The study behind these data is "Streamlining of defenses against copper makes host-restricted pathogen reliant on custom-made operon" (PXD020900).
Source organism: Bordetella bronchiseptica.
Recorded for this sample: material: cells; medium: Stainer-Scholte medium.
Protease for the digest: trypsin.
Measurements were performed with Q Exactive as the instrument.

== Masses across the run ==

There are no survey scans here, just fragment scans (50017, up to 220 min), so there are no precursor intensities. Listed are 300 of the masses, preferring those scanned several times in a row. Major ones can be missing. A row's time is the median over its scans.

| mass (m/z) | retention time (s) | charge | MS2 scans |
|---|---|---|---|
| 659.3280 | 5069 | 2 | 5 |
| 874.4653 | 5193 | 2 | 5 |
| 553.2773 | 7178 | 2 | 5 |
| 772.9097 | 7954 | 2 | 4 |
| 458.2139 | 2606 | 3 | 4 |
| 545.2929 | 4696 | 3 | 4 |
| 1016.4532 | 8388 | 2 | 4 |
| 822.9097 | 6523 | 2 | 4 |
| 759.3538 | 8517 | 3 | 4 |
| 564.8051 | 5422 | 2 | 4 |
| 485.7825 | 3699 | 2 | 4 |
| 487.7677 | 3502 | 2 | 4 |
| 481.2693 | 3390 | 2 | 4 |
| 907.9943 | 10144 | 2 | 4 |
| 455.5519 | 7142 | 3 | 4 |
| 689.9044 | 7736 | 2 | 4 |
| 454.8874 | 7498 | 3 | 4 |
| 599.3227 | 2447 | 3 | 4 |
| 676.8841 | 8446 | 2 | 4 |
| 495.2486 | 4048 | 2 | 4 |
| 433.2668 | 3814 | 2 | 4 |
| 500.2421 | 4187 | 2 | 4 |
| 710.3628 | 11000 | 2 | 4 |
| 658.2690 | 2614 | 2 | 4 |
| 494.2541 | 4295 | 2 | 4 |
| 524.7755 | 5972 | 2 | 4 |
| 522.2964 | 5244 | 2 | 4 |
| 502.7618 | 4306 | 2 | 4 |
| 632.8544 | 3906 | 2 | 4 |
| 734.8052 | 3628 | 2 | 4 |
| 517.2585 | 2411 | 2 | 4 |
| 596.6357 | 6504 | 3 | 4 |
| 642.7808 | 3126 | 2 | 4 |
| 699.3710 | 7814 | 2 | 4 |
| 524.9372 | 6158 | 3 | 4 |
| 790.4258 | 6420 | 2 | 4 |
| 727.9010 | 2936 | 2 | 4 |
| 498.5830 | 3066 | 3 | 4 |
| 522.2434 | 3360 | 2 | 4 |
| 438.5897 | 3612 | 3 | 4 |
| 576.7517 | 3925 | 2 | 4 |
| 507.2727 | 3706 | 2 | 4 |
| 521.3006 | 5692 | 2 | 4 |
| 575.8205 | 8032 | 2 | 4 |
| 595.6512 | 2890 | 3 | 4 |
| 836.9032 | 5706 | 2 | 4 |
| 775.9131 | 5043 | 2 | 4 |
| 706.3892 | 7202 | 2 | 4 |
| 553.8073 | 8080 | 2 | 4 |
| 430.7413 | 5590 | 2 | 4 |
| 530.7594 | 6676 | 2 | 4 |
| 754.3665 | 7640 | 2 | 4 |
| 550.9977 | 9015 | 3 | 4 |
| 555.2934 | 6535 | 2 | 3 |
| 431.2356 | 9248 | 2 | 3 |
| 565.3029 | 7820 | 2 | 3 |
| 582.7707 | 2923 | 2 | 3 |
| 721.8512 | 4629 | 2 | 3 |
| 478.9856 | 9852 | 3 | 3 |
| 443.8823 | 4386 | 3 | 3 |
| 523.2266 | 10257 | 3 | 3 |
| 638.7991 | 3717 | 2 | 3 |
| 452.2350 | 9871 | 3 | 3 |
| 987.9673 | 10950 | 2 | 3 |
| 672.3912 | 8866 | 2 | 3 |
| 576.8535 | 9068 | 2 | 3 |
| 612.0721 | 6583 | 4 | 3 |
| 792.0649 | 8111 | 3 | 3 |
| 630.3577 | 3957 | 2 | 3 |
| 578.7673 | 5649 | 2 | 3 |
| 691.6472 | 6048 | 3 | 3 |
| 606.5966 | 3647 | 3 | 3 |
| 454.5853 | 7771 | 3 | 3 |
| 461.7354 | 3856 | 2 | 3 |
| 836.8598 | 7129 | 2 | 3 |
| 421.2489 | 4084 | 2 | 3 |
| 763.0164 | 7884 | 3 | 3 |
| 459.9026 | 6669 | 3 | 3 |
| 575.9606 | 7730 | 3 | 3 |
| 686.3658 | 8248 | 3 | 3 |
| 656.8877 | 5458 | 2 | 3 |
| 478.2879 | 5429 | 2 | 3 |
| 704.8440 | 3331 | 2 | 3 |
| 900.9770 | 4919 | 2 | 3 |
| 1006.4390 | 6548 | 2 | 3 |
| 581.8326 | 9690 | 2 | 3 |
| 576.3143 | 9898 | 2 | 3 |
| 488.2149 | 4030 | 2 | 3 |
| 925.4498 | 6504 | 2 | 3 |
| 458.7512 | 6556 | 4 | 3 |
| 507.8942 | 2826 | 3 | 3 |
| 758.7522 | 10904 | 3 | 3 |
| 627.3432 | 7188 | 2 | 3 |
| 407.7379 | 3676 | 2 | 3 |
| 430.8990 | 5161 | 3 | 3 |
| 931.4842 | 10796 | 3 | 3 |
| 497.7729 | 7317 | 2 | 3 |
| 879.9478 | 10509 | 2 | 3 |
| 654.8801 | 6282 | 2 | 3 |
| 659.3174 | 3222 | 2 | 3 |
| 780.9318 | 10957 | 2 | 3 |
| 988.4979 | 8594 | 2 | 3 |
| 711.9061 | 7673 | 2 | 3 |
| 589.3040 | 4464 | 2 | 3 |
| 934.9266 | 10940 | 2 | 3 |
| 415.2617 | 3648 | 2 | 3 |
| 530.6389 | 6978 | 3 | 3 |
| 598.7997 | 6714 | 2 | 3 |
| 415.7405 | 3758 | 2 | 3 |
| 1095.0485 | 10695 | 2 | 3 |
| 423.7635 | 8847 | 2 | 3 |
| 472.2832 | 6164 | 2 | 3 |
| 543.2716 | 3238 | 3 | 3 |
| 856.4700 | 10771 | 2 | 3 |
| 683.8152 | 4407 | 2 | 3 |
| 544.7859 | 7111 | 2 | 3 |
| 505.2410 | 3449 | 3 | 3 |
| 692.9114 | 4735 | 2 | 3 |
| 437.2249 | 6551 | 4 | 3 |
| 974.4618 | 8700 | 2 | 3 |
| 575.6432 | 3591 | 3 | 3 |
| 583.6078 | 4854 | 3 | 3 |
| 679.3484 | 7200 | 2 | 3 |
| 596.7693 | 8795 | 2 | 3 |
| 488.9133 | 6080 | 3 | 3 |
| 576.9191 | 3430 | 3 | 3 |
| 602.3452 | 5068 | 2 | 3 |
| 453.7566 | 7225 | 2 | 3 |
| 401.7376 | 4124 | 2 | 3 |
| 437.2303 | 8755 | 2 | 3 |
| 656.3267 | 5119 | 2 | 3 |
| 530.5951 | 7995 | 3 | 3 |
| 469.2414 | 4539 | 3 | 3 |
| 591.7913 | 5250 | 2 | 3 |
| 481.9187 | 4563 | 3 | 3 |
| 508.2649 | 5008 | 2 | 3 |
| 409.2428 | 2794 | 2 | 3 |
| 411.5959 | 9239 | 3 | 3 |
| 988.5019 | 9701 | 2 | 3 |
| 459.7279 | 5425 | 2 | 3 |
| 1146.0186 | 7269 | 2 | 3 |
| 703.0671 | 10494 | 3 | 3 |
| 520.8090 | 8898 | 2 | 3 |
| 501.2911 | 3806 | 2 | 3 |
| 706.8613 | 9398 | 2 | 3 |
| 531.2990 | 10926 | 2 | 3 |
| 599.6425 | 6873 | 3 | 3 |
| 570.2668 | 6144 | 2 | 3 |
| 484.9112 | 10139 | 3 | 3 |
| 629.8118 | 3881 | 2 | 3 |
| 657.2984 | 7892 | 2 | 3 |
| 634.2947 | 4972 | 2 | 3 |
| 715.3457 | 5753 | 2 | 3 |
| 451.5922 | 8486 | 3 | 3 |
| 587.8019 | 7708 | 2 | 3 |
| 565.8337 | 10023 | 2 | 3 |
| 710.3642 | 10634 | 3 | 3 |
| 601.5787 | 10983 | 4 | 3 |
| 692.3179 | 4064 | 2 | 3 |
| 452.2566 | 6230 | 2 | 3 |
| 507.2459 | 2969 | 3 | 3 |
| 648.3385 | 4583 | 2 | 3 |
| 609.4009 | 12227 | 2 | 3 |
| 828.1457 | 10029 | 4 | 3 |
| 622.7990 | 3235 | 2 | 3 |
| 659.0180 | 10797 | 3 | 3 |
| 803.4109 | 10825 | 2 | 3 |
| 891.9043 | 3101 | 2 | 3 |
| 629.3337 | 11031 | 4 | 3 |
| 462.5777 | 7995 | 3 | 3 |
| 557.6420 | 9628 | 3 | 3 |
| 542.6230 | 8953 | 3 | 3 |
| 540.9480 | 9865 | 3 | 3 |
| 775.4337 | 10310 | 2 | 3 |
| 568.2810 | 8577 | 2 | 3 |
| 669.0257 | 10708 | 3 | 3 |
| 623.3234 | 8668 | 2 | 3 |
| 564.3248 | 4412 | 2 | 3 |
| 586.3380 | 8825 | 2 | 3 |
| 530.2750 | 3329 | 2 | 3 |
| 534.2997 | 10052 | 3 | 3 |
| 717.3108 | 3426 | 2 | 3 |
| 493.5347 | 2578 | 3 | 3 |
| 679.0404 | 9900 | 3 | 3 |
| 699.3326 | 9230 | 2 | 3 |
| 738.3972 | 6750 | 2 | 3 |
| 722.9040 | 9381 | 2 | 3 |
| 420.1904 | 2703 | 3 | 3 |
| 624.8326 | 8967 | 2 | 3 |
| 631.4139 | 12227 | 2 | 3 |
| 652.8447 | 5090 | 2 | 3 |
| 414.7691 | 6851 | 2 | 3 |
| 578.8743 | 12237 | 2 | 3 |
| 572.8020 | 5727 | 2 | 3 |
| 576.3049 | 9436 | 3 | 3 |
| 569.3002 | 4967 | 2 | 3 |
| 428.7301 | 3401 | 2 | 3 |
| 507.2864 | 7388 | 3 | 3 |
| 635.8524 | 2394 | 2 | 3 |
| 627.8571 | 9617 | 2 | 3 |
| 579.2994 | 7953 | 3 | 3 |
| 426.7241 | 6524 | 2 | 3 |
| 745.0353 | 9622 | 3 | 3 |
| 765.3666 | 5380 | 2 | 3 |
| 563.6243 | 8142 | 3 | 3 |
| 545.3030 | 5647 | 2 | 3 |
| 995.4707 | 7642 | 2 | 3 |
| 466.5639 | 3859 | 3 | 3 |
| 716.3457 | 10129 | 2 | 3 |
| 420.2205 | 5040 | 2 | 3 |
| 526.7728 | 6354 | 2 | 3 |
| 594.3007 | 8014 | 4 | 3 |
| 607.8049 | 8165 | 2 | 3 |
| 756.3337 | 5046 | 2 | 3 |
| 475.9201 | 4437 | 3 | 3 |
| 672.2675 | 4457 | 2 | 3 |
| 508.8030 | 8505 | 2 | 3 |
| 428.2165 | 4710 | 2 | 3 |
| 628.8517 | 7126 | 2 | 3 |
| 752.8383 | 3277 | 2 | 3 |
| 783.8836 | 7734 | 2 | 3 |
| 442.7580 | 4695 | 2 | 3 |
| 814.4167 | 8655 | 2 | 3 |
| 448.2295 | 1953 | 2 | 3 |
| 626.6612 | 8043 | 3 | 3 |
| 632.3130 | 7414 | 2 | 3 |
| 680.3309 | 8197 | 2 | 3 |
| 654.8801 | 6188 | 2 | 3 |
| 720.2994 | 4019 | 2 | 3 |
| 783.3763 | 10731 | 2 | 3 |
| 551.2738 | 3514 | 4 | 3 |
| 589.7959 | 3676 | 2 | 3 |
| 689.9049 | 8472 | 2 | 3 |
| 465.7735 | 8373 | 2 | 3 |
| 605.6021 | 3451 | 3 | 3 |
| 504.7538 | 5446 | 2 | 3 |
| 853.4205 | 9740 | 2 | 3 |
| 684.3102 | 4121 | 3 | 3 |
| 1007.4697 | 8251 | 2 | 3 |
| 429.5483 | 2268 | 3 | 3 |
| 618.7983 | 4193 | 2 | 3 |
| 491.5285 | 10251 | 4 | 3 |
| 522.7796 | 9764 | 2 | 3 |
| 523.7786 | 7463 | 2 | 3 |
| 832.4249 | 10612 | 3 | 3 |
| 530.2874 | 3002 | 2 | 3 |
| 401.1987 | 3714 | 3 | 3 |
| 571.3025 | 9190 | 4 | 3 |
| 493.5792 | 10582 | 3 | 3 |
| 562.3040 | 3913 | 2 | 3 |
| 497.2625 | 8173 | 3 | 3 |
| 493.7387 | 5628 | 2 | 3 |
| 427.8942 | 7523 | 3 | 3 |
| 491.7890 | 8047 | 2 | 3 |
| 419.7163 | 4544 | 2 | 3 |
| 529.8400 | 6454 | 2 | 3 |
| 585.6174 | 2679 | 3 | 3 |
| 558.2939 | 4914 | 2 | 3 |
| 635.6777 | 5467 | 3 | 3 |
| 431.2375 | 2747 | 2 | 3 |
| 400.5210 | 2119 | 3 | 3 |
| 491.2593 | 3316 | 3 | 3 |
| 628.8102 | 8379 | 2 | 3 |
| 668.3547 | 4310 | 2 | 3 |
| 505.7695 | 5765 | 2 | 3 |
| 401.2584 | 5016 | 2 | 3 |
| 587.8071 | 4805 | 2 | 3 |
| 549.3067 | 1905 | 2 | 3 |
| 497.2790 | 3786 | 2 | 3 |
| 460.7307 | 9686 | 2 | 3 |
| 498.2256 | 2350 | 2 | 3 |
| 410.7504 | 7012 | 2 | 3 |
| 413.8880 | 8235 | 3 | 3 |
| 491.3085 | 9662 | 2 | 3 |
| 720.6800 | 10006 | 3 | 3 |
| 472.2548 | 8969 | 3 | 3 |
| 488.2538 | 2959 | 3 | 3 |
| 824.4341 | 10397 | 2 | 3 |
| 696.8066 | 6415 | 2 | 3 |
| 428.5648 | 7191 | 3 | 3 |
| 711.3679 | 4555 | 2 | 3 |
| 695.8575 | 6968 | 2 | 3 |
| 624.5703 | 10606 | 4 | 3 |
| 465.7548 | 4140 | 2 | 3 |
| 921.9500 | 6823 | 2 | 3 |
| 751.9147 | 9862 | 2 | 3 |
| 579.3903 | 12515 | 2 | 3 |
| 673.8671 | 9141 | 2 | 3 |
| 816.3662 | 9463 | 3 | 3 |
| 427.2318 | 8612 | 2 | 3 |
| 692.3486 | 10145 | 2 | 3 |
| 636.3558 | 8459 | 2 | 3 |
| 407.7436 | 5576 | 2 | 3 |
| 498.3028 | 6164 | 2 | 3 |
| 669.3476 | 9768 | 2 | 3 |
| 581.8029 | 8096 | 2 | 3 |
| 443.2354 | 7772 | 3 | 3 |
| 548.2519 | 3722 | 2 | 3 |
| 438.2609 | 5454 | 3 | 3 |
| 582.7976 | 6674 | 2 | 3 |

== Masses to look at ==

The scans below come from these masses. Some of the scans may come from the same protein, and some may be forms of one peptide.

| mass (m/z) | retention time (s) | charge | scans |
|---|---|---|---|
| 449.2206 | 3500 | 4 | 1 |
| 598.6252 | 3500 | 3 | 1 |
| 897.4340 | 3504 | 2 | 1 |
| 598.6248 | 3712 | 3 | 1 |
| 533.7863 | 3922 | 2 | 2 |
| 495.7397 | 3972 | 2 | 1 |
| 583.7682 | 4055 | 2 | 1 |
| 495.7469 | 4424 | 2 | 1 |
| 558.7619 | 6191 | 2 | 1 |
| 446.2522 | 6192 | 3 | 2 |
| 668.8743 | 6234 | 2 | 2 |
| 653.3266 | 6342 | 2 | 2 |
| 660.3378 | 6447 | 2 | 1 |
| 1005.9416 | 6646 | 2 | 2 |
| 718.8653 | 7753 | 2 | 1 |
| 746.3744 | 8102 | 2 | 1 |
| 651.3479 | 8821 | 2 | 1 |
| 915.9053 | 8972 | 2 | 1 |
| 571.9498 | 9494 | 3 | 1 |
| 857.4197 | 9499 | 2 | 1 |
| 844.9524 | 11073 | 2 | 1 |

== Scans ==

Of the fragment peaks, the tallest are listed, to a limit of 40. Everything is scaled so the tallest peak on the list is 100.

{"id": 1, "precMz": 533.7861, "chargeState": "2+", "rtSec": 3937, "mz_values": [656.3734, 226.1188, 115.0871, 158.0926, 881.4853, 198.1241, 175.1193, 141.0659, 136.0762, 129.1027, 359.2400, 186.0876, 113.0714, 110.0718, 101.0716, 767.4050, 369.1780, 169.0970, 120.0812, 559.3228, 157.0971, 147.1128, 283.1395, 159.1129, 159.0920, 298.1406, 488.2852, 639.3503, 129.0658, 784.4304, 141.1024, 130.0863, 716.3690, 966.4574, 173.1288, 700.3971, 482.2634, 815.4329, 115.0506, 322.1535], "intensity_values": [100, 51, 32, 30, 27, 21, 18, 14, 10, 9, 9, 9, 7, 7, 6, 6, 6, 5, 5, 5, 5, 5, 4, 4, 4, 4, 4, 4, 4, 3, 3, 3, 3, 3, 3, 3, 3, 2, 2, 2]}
First choice: NAPQPAEALR
Confidence in the match: 99%
Ions assigned:
- imm Q, 101.0716
- internal-AP-28, 141.1024
- a2, 158.0926
- internal-AP, 169.0970
- y1, 175.1193
- b2, 186.0876
- internal-PQ-28, 198.1241
- internal-PQ, 226.1188
- b3, 283.1395
- internal-PAE, 298.1406
- y3, 359.2400
- internal-PAEA, 369.1780
- internal-PAEAL, 482.2634
- y4, 488.2852
- y5, 559.3228
- y6-17, 639.3503
- y6, 656.3734
- y7-17, 767.4050
- y7, 784.4304
- y8, 881.4853

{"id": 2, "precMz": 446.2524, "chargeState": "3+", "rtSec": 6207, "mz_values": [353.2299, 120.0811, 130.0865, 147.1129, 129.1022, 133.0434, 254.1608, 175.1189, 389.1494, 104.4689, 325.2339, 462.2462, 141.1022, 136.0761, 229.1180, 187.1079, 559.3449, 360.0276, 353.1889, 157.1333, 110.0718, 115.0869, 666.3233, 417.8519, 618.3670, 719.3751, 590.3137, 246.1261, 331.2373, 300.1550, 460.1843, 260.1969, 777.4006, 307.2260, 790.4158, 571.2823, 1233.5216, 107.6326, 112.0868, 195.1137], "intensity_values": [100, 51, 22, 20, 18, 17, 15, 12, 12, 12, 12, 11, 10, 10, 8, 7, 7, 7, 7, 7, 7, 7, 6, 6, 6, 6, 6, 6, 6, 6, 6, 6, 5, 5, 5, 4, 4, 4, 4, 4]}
First choice: RPVPPAC(+57.02)LDALK
Confidence in the match: 99%
Ions assigned:
- imm R-17, 112.0868
- y1-18, 129.1022
- y1-17, 130.0865
- imm C(cam), 133.0434
- y1, 147.1129
- internal-PP, 195.1137
- internal-LD, 229.1180
- b2, 254.1608
- y2, 260.1969
- internal-LDA, 300.1550
- a3, 325.2339
- y3, 331.2373
- b3, 353.2299
- internal-C(+57.02)LD, 389.1494
- internal-AC(+57.02)LD, 460.1843
- y5, 559.3449
- b6, 618.3670
- y6, 719.3751
- y7, 790.4158

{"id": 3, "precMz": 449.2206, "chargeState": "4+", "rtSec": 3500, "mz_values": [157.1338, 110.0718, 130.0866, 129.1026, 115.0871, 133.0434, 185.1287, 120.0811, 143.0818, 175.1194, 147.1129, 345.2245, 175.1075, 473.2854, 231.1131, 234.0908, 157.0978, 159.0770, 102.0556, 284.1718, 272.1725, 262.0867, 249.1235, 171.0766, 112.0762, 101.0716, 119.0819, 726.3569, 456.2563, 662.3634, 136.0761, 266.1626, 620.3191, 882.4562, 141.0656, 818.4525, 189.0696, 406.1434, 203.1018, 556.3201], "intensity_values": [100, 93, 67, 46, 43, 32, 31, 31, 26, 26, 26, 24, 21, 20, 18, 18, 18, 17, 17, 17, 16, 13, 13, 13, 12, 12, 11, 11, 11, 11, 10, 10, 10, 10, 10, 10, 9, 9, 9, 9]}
First choice: AIAADGTC(+57.02)TGEHGVGLHK
Confidence in the match: 60%
Other possibilities: other, probability 40%
Ions assigned:
- imm E, 102.0556
- imm H, 110.0718
- y1-18, 129.1026
- y1-17, 130.0866
- imm C(cam), 133.0434
- y1, 147.1129
- a2, 157.1338
- b2, 185.1287
- y2-18, 266.1626
- y2, 284.1718

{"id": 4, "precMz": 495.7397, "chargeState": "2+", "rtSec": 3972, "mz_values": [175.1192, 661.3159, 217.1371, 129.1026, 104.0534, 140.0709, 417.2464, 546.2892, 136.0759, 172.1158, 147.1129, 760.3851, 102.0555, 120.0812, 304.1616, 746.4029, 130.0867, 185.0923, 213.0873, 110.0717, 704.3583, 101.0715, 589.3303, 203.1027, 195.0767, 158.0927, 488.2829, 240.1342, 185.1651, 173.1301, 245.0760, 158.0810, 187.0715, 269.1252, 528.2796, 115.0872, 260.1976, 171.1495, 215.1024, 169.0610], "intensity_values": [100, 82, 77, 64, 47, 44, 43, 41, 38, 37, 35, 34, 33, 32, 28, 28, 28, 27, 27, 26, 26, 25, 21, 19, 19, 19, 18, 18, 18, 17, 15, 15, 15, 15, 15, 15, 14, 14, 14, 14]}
First choice: ETVDELER
Confidence in the match: 99%
Ions assigned:
- a1, 102.0555
- y1-17, 158.0927
- y1, 175.1192
- a2, 203.1027
- b2-18, 213.0873
- y2, 304.1616
- y3, 417.2464
- y4-18, 528.2796
- y4, 546.2892
- y5, 661.3159
- y6, 760.3851

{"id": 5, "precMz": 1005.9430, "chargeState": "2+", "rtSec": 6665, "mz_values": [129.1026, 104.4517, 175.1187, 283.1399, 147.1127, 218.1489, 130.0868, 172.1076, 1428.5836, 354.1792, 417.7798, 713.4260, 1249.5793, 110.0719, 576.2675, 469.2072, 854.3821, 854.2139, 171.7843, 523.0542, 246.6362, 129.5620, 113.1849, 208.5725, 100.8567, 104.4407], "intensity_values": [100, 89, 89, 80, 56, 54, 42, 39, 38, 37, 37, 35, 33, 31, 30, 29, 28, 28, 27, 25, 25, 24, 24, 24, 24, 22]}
First choice: none found

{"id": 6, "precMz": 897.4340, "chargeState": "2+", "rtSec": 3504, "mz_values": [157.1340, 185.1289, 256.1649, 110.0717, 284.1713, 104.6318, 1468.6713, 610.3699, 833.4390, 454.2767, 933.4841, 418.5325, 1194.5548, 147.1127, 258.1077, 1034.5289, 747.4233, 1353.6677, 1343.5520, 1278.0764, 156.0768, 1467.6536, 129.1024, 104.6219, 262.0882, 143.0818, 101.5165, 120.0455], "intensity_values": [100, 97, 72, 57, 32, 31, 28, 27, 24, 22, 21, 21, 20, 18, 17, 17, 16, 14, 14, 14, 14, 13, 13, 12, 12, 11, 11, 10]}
First choice: AIAADGTC(+57.02)TGEHGVGLHK
Confidence in the match: 99%
Ions assigned:
- imm H, 110.0717
- y1-18, 129.1024
- internal-AA, 143.0818
- y1, 147.1127
- a2, 157.1340
- b2, 185.1289
- b3, 256.1649
- internal-AAD, 258.1077
- y2, 284.1713
- y4, 454.2767
- y6, 610.3699
- y7, 747.4233
- y9, 933.4841
- y10, 1034.5289
- y11, 1194.5548
- y14, 1467.6536

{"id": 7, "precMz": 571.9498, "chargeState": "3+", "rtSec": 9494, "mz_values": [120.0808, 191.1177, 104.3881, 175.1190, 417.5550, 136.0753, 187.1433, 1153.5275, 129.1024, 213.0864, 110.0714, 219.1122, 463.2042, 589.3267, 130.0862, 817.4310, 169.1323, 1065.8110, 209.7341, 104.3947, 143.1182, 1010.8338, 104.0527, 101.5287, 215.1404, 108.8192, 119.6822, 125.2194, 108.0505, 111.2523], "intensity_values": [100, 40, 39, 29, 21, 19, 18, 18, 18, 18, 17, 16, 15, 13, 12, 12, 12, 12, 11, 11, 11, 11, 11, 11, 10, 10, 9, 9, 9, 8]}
First choice: AFAGLTPDLDLHC(+57.02)QR
Confidence in the match: 90%
Ions assigned:
- imm H, 110.0714
- imm F, 120.0808
- y1, 175.1190
- internal-LT-28, 187.1433
- a2, 191.1177
- internal-PD, 213.0864
- internal-LT, 215.1404
- b2, 219.1122
- y3, 463.2042
- y9, 1153.5275

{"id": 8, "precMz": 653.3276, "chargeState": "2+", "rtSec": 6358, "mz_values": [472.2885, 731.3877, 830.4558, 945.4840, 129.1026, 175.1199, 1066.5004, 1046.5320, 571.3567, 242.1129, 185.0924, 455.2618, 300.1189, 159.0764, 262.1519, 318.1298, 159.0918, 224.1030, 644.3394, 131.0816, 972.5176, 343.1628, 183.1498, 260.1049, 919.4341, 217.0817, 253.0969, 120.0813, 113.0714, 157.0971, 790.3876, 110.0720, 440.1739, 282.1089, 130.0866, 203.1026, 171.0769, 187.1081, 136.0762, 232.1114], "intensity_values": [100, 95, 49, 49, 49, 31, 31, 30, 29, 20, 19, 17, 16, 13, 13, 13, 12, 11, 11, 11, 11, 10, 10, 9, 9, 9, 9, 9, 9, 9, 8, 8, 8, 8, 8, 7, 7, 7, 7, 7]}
First choice: ASTTDVC(+57.02)VPISR
Confidence in the match: 99%
Ions assigned:
- a2, 131.0816
- b2, 159.0764
- y1, 175.1199
- internal-TT-18, 185.0924
- internal-TT, 203.1026
- internal-TD, 217.0817
- internal-VC(+57.02)-28, 232.1114
- b3-18, 242.1129
- internal-VC(+57.02), 260.1049
- y2, 262.1519
- internal-TTD-18, 300.1189
- internal-TTD, 318.1298
- b4-18, 343.1628
- y4-17, 455.2618
- y4, 472.2885
- y5, 571.3567
- y6, 731.3877
- y7, 830.4558
- y8, 945.4840
- y9, 1046.5320

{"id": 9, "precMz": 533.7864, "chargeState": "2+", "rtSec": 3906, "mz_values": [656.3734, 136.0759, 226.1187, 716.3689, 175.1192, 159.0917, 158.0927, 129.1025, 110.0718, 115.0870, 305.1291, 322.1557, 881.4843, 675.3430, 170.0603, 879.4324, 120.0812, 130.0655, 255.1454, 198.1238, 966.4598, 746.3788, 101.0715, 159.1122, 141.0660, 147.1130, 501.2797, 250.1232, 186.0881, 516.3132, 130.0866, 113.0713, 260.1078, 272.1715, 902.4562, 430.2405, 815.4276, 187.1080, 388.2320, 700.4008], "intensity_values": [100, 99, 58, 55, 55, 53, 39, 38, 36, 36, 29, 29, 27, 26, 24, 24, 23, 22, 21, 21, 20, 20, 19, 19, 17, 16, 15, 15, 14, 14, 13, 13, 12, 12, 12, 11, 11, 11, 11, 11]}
The same precursor as scan 1. The peaks in common include that scan's b2, y1, y6 and y8.
First choice: NAPQPAEALR
Confidence in the match: 90%
Ions assigned:
- imm Q, 101.0715
- a2, 158.0927
- y1, 175.1192
- b2, 186.0881
- a3, 255.1454
- y6, 656.3734
- y8, 881.4843

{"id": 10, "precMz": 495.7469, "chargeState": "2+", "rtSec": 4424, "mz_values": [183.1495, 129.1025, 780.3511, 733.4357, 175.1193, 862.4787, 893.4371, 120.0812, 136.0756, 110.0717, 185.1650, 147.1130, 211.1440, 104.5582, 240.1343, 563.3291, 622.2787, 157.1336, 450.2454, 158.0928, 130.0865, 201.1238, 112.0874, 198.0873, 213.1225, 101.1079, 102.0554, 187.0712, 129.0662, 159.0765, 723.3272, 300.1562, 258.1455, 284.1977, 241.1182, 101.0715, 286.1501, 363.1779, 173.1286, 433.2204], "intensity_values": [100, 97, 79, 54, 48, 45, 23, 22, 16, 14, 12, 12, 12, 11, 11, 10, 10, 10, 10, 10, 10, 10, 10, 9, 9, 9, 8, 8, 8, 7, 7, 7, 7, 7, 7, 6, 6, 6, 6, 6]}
First choice: no confident match

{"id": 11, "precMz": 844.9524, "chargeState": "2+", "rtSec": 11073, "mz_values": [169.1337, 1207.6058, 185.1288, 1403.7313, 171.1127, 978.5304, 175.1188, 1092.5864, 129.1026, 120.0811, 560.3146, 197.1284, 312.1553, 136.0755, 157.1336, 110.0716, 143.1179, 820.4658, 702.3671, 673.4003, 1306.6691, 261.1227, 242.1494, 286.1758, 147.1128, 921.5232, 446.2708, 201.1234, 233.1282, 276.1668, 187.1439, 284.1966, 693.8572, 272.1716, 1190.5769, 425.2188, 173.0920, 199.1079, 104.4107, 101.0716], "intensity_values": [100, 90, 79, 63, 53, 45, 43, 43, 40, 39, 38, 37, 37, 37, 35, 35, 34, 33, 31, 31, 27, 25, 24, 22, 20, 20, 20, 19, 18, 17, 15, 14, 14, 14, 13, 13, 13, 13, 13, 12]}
First choice: IATPVDNGTFLNGITR
Confidence in the match: 99%
Ions assigned:
- imm F, 120.0811
- internal-GI-28, 143.1179
- a2, 157.1336
- internal-PV-28, 169.1337
- internal-GI, 171.1127
- internal-AT, 173.0920
- y1, 175.1188
- b2, 185.1288
- internal-PV, 197.1284
- internal-TP, 199.1079
- y2, 276.1668
- b3, 286.1758
- internal-PVD, 312.1553
- y4, 446.2708
- y5, 560.3146
- y6, 673.4003
- y13-17^2, 693.8572
- y13^2, 702.3671
- y7, 820.4658
- y8, 921.5232
- y9, 978.5304
- y10, 1092.5864
- y11-17, 1190.5769
- y11, 1207.6058
- y12, 1306.6691
- y13, 1403.7313

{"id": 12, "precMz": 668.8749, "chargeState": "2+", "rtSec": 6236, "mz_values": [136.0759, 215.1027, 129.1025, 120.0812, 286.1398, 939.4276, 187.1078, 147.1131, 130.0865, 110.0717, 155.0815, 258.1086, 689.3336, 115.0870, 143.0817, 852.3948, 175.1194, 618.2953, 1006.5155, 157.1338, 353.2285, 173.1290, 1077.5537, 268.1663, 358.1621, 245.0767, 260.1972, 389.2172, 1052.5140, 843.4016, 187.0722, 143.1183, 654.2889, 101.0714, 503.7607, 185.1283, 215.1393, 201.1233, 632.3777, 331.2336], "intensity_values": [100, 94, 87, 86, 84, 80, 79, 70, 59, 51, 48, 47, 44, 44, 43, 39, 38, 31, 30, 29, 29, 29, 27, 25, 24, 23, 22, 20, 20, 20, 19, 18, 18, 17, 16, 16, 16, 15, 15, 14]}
Same neutral mass as scan 2, in a different charge state and at about the same time. The peaks in common include scan 2's b3, y1, y2 and y3.
First choice: RPVPPAC(+57.02)LDALK
Confidence in the match: 90%
Ions assigned:
- y1-18, 129.1025
- y1-17, 130.0865
- y1, 147.1131
- y2, 260.1972
- y3, 331.2336
- b3, 353.2285
- b9^2, 503.7607
- b9, 1006.5155
- b10, 1077.5537
Likely also present: DVALSYASANGGGR [z=2] - y1 175.1194, b2 215.1027, b3 286.1398, y7 618.2953, y8 689.3336, y9 852.3948, y10 939.4276, y11 1052.5140

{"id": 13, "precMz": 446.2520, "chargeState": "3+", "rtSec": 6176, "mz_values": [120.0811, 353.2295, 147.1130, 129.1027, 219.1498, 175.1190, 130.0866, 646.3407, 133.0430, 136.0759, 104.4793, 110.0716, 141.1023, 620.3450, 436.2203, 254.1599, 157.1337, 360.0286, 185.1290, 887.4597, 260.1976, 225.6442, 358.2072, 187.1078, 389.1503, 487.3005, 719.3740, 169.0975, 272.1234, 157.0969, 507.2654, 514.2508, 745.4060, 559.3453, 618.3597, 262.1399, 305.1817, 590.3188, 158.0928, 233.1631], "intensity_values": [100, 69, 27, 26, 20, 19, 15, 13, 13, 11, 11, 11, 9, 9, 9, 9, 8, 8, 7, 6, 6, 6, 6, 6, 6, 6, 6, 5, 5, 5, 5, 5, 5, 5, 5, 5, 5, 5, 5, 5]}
Same neutral mass as scan 12, in a different charge state. Recurring here: scan 12's b3, y1 and y2.
First choice: RPVPPAC(+57.02)LDALK
Confidence in the match: 99%
Ions assigned:
- y1-18, 129.1027
- y1-17, 130.0866
- imm C(cam), 133.0430
- y1, 147.1130
- b4^2, 225.6442
- b2, 254.1599
- y2, 260.1976
- b3, 353.2295
- internal-C(+57.02)LD, 389.1503
- y5, 559.3453
- y6, 719.3740
- y8, 887.4597

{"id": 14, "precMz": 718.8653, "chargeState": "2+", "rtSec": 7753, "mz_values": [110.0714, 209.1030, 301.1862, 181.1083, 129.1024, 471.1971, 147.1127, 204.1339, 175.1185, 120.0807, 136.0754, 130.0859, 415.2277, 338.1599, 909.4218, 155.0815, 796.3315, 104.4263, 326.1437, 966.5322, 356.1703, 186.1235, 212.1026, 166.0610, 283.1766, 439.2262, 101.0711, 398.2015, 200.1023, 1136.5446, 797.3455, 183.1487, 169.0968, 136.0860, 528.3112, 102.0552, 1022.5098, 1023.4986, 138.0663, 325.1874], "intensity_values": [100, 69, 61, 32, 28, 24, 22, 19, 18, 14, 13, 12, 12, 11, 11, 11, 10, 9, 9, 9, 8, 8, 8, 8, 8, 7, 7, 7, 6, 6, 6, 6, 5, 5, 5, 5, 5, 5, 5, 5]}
First choice: HAFDPNNILNPGK
Confidence in the match: 99%
Ions assigned:
- imm H, 110.0714
- imm F, 120.0807
- y1-18, 129.1024
- y1-17, 130.0859
- y1, 147.1127
- internal-PG, 155.0815
- a2, 181.1083
- y2-18, 186.1235
- y2, 204.1339
- b2, 209.1030
- internal-PN, 212.1026
- y3-18, 283.1766
- y3, 301.1862
- internal-LNP, 325.1874
- internal-PNN, 326.1437
- b3-18, 338.1599
- b3, 356.1703
- y4-17, 398.2015
- y4, 415.2277
- internal-PNNI, 439.2262
- b4, 471.1971
- y5, 528.3112
- b7, 796.3315
- b8, 909.4218
- y9, 966.5322
- b9, 1022.5098
- b10, 1136.5446

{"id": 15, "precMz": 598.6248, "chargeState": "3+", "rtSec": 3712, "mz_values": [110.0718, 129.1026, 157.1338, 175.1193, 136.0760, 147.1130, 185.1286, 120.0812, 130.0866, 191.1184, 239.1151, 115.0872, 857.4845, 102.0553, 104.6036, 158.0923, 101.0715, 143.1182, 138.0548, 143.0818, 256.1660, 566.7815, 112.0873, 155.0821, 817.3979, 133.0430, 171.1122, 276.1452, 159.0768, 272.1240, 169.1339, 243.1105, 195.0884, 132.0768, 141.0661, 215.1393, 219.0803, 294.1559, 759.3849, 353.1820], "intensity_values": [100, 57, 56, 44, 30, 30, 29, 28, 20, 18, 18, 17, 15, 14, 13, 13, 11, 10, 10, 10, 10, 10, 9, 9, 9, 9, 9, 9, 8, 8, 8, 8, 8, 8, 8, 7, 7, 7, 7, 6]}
Same neutral mass as scan 6, in a different charge state, but 3 min later. Shared peaks include that scan's b2, b3 and y1.
First choice: AIAADGTC(+57.02)TGEHGVGLHK
Confidence in the match: 60%
Other possibilities: other, probability 40%
Ions assigned:
- imm E, 102.0553
- imm H, 110.0718
- y1-18, 129.1026
- y1-17, 130.0866
- imm C(cam), 133.0430
- y1, 147.1130
- a2, 157.1338
- b2, 185.1286
- b3, 256.1660
- internal-HGV, 294.1559

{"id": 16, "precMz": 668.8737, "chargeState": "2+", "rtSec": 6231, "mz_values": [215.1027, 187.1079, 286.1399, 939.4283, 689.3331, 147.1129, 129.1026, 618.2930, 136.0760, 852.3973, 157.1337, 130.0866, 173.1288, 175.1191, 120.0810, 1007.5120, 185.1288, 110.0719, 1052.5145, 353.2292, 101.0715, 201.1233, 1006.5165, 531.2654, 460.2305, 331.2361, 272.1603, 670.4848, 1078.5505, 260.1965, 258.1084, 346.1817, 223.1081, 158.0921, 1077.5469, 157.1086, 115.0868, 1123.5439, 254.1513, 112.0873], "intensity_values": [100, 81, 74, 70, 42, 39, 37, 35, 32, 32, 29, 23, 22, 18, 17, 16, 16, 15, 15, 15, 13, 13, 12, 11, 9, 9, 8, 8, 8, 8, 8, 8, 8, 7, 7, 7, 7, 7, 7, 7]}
The same neutral mass as scan 13, in a different charge state. Shared peaks include that scan's b3, y1 and y2.
First choice: RPVPPAC(+57.02)LDALK
Confidence in the match: 90%
Ions assigned:
- imm R-17, 112.0873
- y1-18, 129.1026
- y1-17, 130.0866
- y1, 147.1129
- y2, 260.1965
- y3, 331.2361
- b3, 353.2292
- b9, 1006.5165
- b10, 1077.5469
- b10 iso1, 1078.5505
Likely also present: DVALSYASANGGGR [z=2] - y1 175.1191, b2 215.1027, b3 286.1399, y4 346.1817, y6 531.2654, y7 618.2930, y8 689.3331, y9 852.3973, y10 939.4283, y11 1052.5145, y12 1123.5439

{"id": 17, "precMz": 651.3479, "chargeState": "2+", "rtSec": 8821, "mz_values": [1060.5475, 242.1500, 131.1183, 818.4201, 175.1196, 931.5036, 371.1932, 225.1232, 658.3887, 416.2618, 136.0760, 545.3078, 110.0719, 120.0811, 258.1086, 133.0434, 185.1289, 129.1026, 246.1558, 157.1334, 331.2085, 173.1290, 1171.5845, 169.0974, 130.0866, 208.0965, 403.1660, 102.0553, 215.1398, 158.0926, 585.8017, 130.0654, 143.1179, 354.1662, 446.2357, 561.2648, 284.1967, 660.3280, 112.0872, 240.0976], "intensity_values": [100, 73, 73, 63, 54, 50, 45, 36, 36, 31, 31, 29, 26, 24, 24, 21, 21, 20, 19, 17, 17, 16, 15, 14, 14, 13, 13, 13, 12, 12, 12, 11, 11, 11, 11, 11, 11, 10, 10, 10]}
First choice: IQELC(+57.02)LEAVAR
Confidence in the match: 99%
Ions assigned:
- imm E, 102.0553
- imm R-17, 112.0872
- imm C(cam), 133.0434
- y1-17, 158.0926
- y1, 175.1196
- b2-17, 225.1232
- internal-QE-18, 240.0976
- b2, 242.1500
- y2, 246.1558
- internal-QE, 258.1086
- b3-17, 354.1662
- b3, 371.1932
- internal-ELC(+57.02), 403.1660
- y4, 416.2618
- y5, 545.3078
- y10-18^2, 585.8017
- y6, 658.3887
- y7, 818.4201
- y8, 931.5036
- y9, 1060.5475
- y10-17, 1171.5845

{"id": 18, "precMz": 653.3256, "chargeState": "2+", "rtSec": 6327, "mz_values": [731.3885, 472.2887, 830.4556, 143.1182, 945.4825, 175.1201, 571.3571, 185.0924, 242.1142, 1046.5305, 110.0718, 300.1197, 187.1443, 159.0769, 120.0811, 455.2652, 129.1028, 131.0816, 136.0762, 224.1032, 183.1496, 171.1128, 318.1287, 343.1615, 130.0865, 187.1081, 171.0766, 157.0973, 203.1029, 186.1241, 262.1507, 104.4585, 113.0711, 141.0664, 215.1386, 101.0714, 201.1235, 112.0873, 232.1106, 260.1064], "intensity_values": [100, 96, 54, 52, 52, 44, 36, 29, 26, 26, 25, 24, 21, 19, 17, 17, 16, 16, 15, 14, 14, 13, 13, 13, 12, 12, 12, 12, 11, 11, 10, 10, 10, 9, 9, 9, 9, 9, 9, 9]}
The same precursor as scan 8. The peaks in common include scan 8's y1, y2, y4, y5, y6, y7, y8 and y9.
First choice: ASTTDVC(+57.02)VPISR
Confidence in the match: 99%
Ions assigned:
- imm R-17, 112.0873
- a2, 131.0816
- b2-18, 141.0664
- b2, 159.0769
- y1, 175.1201
- internal-TT-18, 185.0924
- internal-IS, 201.1235
- internal-TT, 203.1029
- internal-VC(+57.02)-28, 232.1106
- b3-18, 242.1142
- internal-VC(+57.02), 260.1064
- y2, 262.1507
- internal-TTD-18, 300.1197
- internal-TTD, 318.1287
- b4-18, 343.1615
- y4-17, 455.2652
- y4, 472.2887
- y5, 571.3571
- y6, 731.3885
- y7, 830.4556
- y8, 945.4825
- y9, 1046.5305

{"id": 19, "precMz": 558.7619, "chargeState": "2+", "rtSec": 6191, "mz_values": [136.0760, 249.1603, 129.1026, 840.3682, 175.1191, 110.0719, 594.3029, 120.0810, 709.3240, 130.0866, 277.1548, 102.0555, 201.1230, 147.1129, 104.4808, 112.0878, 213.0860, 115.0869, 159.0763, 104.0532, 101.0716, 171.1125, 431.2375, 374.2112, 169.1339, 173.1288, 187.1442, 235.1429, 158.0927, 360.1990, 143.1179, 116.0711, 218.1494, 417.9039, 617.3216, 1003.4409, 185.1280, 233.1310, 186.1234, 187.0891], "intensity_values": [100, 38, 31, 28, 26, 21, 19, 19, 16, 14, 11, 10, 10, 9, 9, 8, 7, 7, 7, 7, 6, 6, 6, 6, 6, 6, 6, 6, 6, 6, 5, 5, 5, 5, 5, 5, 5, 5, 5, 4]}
First choice: LYMDYAAGGR
Confidence in the match: 99%
Ions assigned:
- imm M, 104.0532
- imm R-17, 112.0878
- imm Y, 136.0760
- y1-17, 158.0927
- y1, 175.1191
- a2, 249.1603
- b2, 277.1548
- y4, 360.1990
- y5, 431.2375
- y6, 594.3029
- y7, 709.3240
- y8, 840.3682
- y9, 1003.4409

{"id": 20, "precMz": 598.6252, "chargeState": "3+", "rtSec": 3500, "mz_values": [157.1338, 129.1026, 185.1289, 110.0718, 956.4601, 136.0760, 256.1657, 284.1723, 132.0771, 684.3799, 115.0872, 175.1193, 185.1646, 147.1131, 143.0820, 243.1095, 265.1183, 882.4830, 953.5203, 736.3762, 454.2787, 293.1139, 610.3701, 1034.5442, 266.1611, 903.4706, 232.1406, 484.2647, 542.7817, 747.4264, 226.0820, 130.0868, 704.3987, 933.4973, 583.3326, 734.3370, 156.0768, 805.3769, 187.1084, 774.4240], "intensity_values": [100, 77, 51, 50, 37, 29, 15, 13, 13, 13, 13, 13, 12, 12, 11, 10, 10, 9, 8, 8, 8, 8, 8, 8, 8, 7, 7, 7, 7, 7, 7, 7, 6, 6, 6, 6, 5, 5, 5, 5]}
The same neutral mass as scan 6, in a different charge state and at about the same time. Shared peaks include scan 6's b3, y1, y2, y4, y6, y7, y9 and y10.
First choice: AIAADGTC(+57.02)TGEHGVGLHK
Confidence in the match: 99%
Ions assigned:
- imm H, 110.0718
- internal-AA-28, 115.0872
- y1-18, 129.1026
- y1-17, 130.0868
- internal-AA, 143.0820
- y1, 147.1131
- a2, 157.1338
- b2, 185.1289
- b3, 256.1657
- y2-18, 266.1611
- y2, 284.1723
- y4, 454.2787
- y6, 610.3701
- y14^2, 734.3370
- y7, 747.4264
- y16^2, 805.3769
- y9, 933.4973
- y10, 1034.5442

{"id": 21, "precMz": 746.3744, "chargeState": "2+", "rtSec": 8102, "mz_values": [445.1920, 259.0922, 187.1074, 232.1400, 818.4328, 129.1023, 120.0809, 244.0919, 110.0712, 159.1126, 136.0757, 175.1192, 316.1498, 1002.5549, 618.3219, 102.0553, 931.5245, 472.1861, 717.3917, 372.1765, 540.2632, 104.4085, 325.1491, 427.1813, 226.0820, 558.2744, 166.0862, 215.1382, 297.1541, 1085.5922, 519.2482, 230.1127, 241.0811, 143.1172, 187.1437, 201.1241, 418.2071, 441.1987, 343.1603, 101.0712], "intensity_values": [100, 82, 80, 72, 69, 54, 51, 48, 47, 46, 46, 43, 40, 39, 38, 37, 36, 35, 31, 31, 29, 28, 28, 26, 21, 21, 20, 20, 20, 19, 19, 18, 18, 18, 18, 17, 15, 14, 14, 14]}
First choice: ENVM(+15.99)ALTVVTADGR
Confidence in the match: 99%
Ions assigned:
- a1, 102.0553
- y1, 175.1192
- b2-18, 226.0820
- y2, 232.1400
- b2, 244.0919
- b3-18, 325.1491
- b3, 343.1603
- y4, 418.2071
- b4-18, 472.1861
- y5, 519.2482
- y6, 618.3219
- y7, 717.3917
- y8, 818.4328
- y9, 931.5245
- y10, 1002.5549
- y11-64, 1085.5922

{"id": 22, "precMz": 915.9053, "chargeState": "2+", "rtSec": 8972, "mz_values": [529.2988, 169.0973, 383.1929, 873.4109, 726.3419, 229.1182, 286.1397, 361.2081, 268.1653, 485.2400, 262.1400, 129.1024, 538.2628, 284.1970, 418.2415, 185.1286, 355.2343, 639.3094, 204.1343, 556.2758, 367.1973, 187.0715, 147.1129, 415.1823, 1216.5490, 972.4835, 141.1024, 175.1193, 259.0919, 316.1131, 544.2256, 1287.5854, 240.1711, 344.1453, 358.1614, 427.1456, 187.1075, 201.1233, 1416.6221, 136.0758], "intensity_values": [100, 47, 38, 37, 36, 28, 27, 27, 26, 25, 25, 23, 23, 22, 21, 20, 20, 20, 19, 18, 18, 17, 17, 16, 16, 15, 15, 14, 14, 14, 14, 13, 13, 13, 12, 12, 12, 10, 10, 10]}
First choice: ADVEEADEVFSTGNYGK
Confidence in the match: 99%
Ions assigned:
- y1-18, 129.1024
- imm Y, 136.0758
- y1, 147.1129
- b2, 187.0715
- y2-17, 187.1075
- y2, 204.1343
- b3, 286.1397
- internal-EAD, 316.1131
- internal-DVE, 344.1453
- internal-VEE, 358.1614
- y3, 367.1973
- b4, 415.1823
- y5, 538.2628
- b5, 544.2256
- y6, 639.3094
- y7, 726.3419
- y8, 873.4109
- y9, 972.4835
- y11, 1216.5490
- y12, 1287.5854
- y13, 1416.6221

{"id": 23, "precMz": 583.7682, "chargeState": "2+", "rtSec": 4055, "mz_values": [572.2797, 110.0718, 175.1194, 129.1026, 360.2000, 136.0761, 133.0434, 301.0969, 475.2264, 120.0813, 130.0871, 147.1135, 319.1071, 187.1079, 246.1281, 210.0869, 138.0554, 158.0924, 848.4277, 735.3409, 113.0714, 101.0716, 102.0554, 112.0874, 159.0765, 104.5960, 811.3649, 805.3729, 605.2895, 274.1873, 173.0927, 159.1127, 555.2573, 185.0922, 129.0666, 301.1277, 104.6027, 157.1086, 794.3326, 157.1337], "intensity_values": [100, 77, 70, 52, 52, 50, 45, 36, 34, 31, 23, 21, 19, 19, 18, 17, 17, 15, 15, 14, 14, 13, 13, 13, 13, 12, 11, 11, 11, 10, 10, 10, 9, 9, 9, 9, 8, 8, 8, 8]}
First choice: ASC(+57.02)LYPN(+0.98)GQR
Confidence in the match: 98%
Ions assigned:
- imm Q, 101.0716
- imm R-17, 112.0874
- imm C(cam), 133.0434
- imm Y, 136.0761
- y1-18, 157.1086
- y1-17, 158.0924
- b2, 159.0765
- y1, 175.1194
- b3-18, 301.0969
- b3, 319.1071
- y3, 360.2000
- y4, 475.2264
- y5-17, 555.2573
- y5, 572.2797
- y6, 735.3409
- y7, 848.4277

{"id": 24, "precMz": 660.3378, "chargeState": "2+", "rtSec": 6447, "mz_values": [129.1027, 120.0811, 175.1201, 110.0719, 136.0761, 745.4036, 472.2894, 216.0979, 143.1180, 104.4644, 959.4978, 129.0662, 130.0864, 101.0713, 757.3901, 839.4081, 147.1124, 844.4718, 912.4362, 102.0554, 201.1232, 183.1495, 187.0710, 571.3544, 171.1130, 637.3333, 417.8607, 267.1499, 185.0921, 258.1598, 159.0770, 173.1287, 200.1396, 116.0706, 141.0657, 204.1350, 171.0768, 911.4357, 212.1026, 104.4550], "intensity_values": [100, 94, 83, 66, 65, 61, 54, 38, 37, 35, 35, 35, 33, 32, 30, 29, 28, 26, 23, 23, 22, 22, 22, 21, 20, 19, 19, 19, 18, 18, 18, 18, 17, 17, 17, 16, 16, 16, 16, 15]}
Against scan 8, this peptide measures about 14.02 Da heavier. Shared peaks include scan 8's b2, y1, y4 and y5. Moved by the same mass: that scan's y6 to 745.4036, y7 to 844.4718, y8 to 959.4978.
First choice: ASTTDVC(+71.04)VPISR
Confidence in the match: 90%
Ions assigned:
- b2-18, 141.0657
- b2, 159.0770
- y1, 175.1201
- y4, 472.2894
- y5, 571.3544
- y6, 745.4036
- y7, 844.4718
- y8, 959.4978

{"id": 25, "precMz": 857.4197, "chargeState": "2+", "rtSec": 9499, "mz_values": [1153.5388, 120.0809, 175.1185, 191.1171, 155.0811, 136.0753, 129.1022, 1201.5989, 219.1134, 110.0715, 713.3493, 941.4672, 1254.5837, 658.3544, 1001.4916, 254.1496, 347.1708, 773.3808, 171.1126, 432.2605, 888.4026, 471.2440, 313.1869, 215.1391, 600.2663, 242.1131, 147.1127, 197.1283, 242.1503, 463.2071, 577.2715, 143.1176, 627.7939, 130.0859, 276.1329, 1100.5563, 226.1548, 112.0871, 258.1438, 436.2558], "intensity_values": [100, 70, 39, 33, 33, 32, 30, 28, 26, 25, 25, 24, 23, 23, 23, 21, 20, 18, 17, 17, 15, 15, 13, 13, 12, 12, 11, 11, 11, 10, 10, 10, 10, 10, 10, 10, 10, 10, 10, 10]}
Same neutral mass as scan 7, at another charge and at about the same time. Recurring here: scan 7's b2, y1, y3 and y9.
First choice: AFAGLTPDLDLHC(+57.02)QR
Confidence in the match: 99%
Ions assigned:
- imm H, 110.0715
- imm R-17, 112.0871
- imm F, 120.0809
- internal-GL-28, 143.1176
- internal-GL, 171.1126
- y1, 175.1185
- a2, 191.1171
- internal-LT-18, 197.1283
- internal-LT, 215.1391
- b2, 219.1134
- internal-AGL, 242.1503
- internal-FAG, 276.1329
- b4, 347.1708
- y3, 463.2071
- y9^2, 577.2715
- y4, 600.2663
- y10^2, 627.7939
- b7, 658.3544
- y5, 713.3493
- b8, 773.3808
- y7, 941.4672
- b10, 1001.4916
- y9, 1153.5388
- y10, 1254.5837

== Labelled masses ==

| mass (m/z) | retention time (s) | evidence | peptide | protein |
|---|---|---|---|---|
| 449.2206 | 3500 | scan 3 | AIAADGTC(+57.02)TGEHGVGLHK (uncertain) | D-lactate dehydrogenase (cytochrome) (A0A0H3LM41), if the peptide is right |
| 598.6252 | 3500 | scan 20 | AIAADGTC(+57.02)TGEHGVGLHK | D-lactate dehydrogenase (cytochrome) (A0A0H3LM41) |
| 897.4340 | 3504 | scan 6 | AIAADGTC(+57.02)TGEHGVGLHK | D-lactate dehydrogenase (cytochrome) (A0A0H3LM41) |
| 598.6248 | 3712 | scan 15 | AIAADGTC(+57.02)TGEHGVGLHK (uncertain) | D-lactate dehydrogenase (cytochrome) (A0A0H3LM41), if the peptide is right |
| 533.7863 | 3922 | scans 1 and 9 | NAPQPAEALR | D-lactate dehydrogenase (cytochrome) (A0A0H3LM41) |
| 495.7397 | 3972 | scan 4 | ETVDELER | D-lactate dehydrogenase (cytochrome) (A0A0H3LM41) |
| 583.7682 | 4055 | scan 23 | ASC(+57.02)LYPN(+0.98)GQR | branched-chain-amino-acid transaminase (A0ABR4RM64) |
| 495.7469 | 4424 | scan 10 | unknown | - |
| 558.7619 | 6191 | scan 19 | LYMDYAAGGR | branched-chain-amino-acid transaminase (A0ABR4RM64) |
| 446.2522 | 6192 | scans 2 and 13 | RPVPPAC(+57.02)LDALK | D-lactate dehydrogenase (cytochrome) (A0A0H3LM41) |
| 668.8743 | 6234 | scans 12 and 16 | RPVPPAC(+57.02)LDALK | D-lactate dehydrogenase (cytochrome) (A0A0H3LM41) |
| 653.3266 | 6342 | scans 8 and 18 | ASTTDVC(+57.02)VPISR | D-lactate dehydrogenase (cytochrome) (A0A0H3LM41) |
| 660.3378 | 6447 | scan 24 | ASTTDVC(+71.04)VPISR | D-lactate dehydrogenase (cytochrome) (A0A0H3LM41) |
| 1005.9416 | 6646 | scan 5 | unknown | - |
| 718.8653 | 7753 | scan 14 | HAFDPNNILNPGK | D-lactate dehydrogenase (cytochrome) (A0A0H3LM41) |
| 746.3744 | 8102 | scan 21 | ENVM(+15.99)ALTVVTADGR | D-lactate dehydrogenase (cytochrome) (A0A0H3LM41) |
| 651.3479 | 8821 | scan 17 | IQELC(+57.02)LEAVAR | branched-chain-amino-acid transaminase (A0ABR4RM64) |
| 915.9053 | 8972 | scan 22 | ADVEEADEVFSTGNYGK | branched-chain-amino-acid transaminase (A0ABR4RM64) |
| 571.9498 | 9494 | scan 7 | AFAGLTPDLDLHC(+57.02)QR | branched-chain-amino-acid transaminase (A0ABR4RM64) |
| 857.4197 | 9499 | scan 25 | AFAGLTPDLDLHC(+57.02)QR | branched-chain-amino-acid transaminase (A0ABR4RM64) |
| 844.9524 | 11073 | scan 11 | IATPVDNGTFLNGITR | branched-chain-amino-acid transaminase (A0ABR4RM64) |

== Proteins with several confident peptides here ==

- Scans 1, 2, 4, 6, 8, 9, 12, 13, 14, 16, 18, 20, 21 and 24: 7 peptides of D-lactate dehydrogenase (cytochrome) (BB1937, A0A0H3LM41). These scans cover residues 2-23, 171-184, 346-357, 364-371, 415-432 and 453-465 of its 469 residues. Scans 3 and 15 may belong here too.
- Scans 7, 11, 17, 19, 22, 23 and 25: 6 peptides of branched-chain-amino-acid transaminase (L490_3571, A0ABR4RM64). These scans cover residues 38-52, 71-81, 146-155, 193-208, 230-246 and 270-279 of its 279 residues.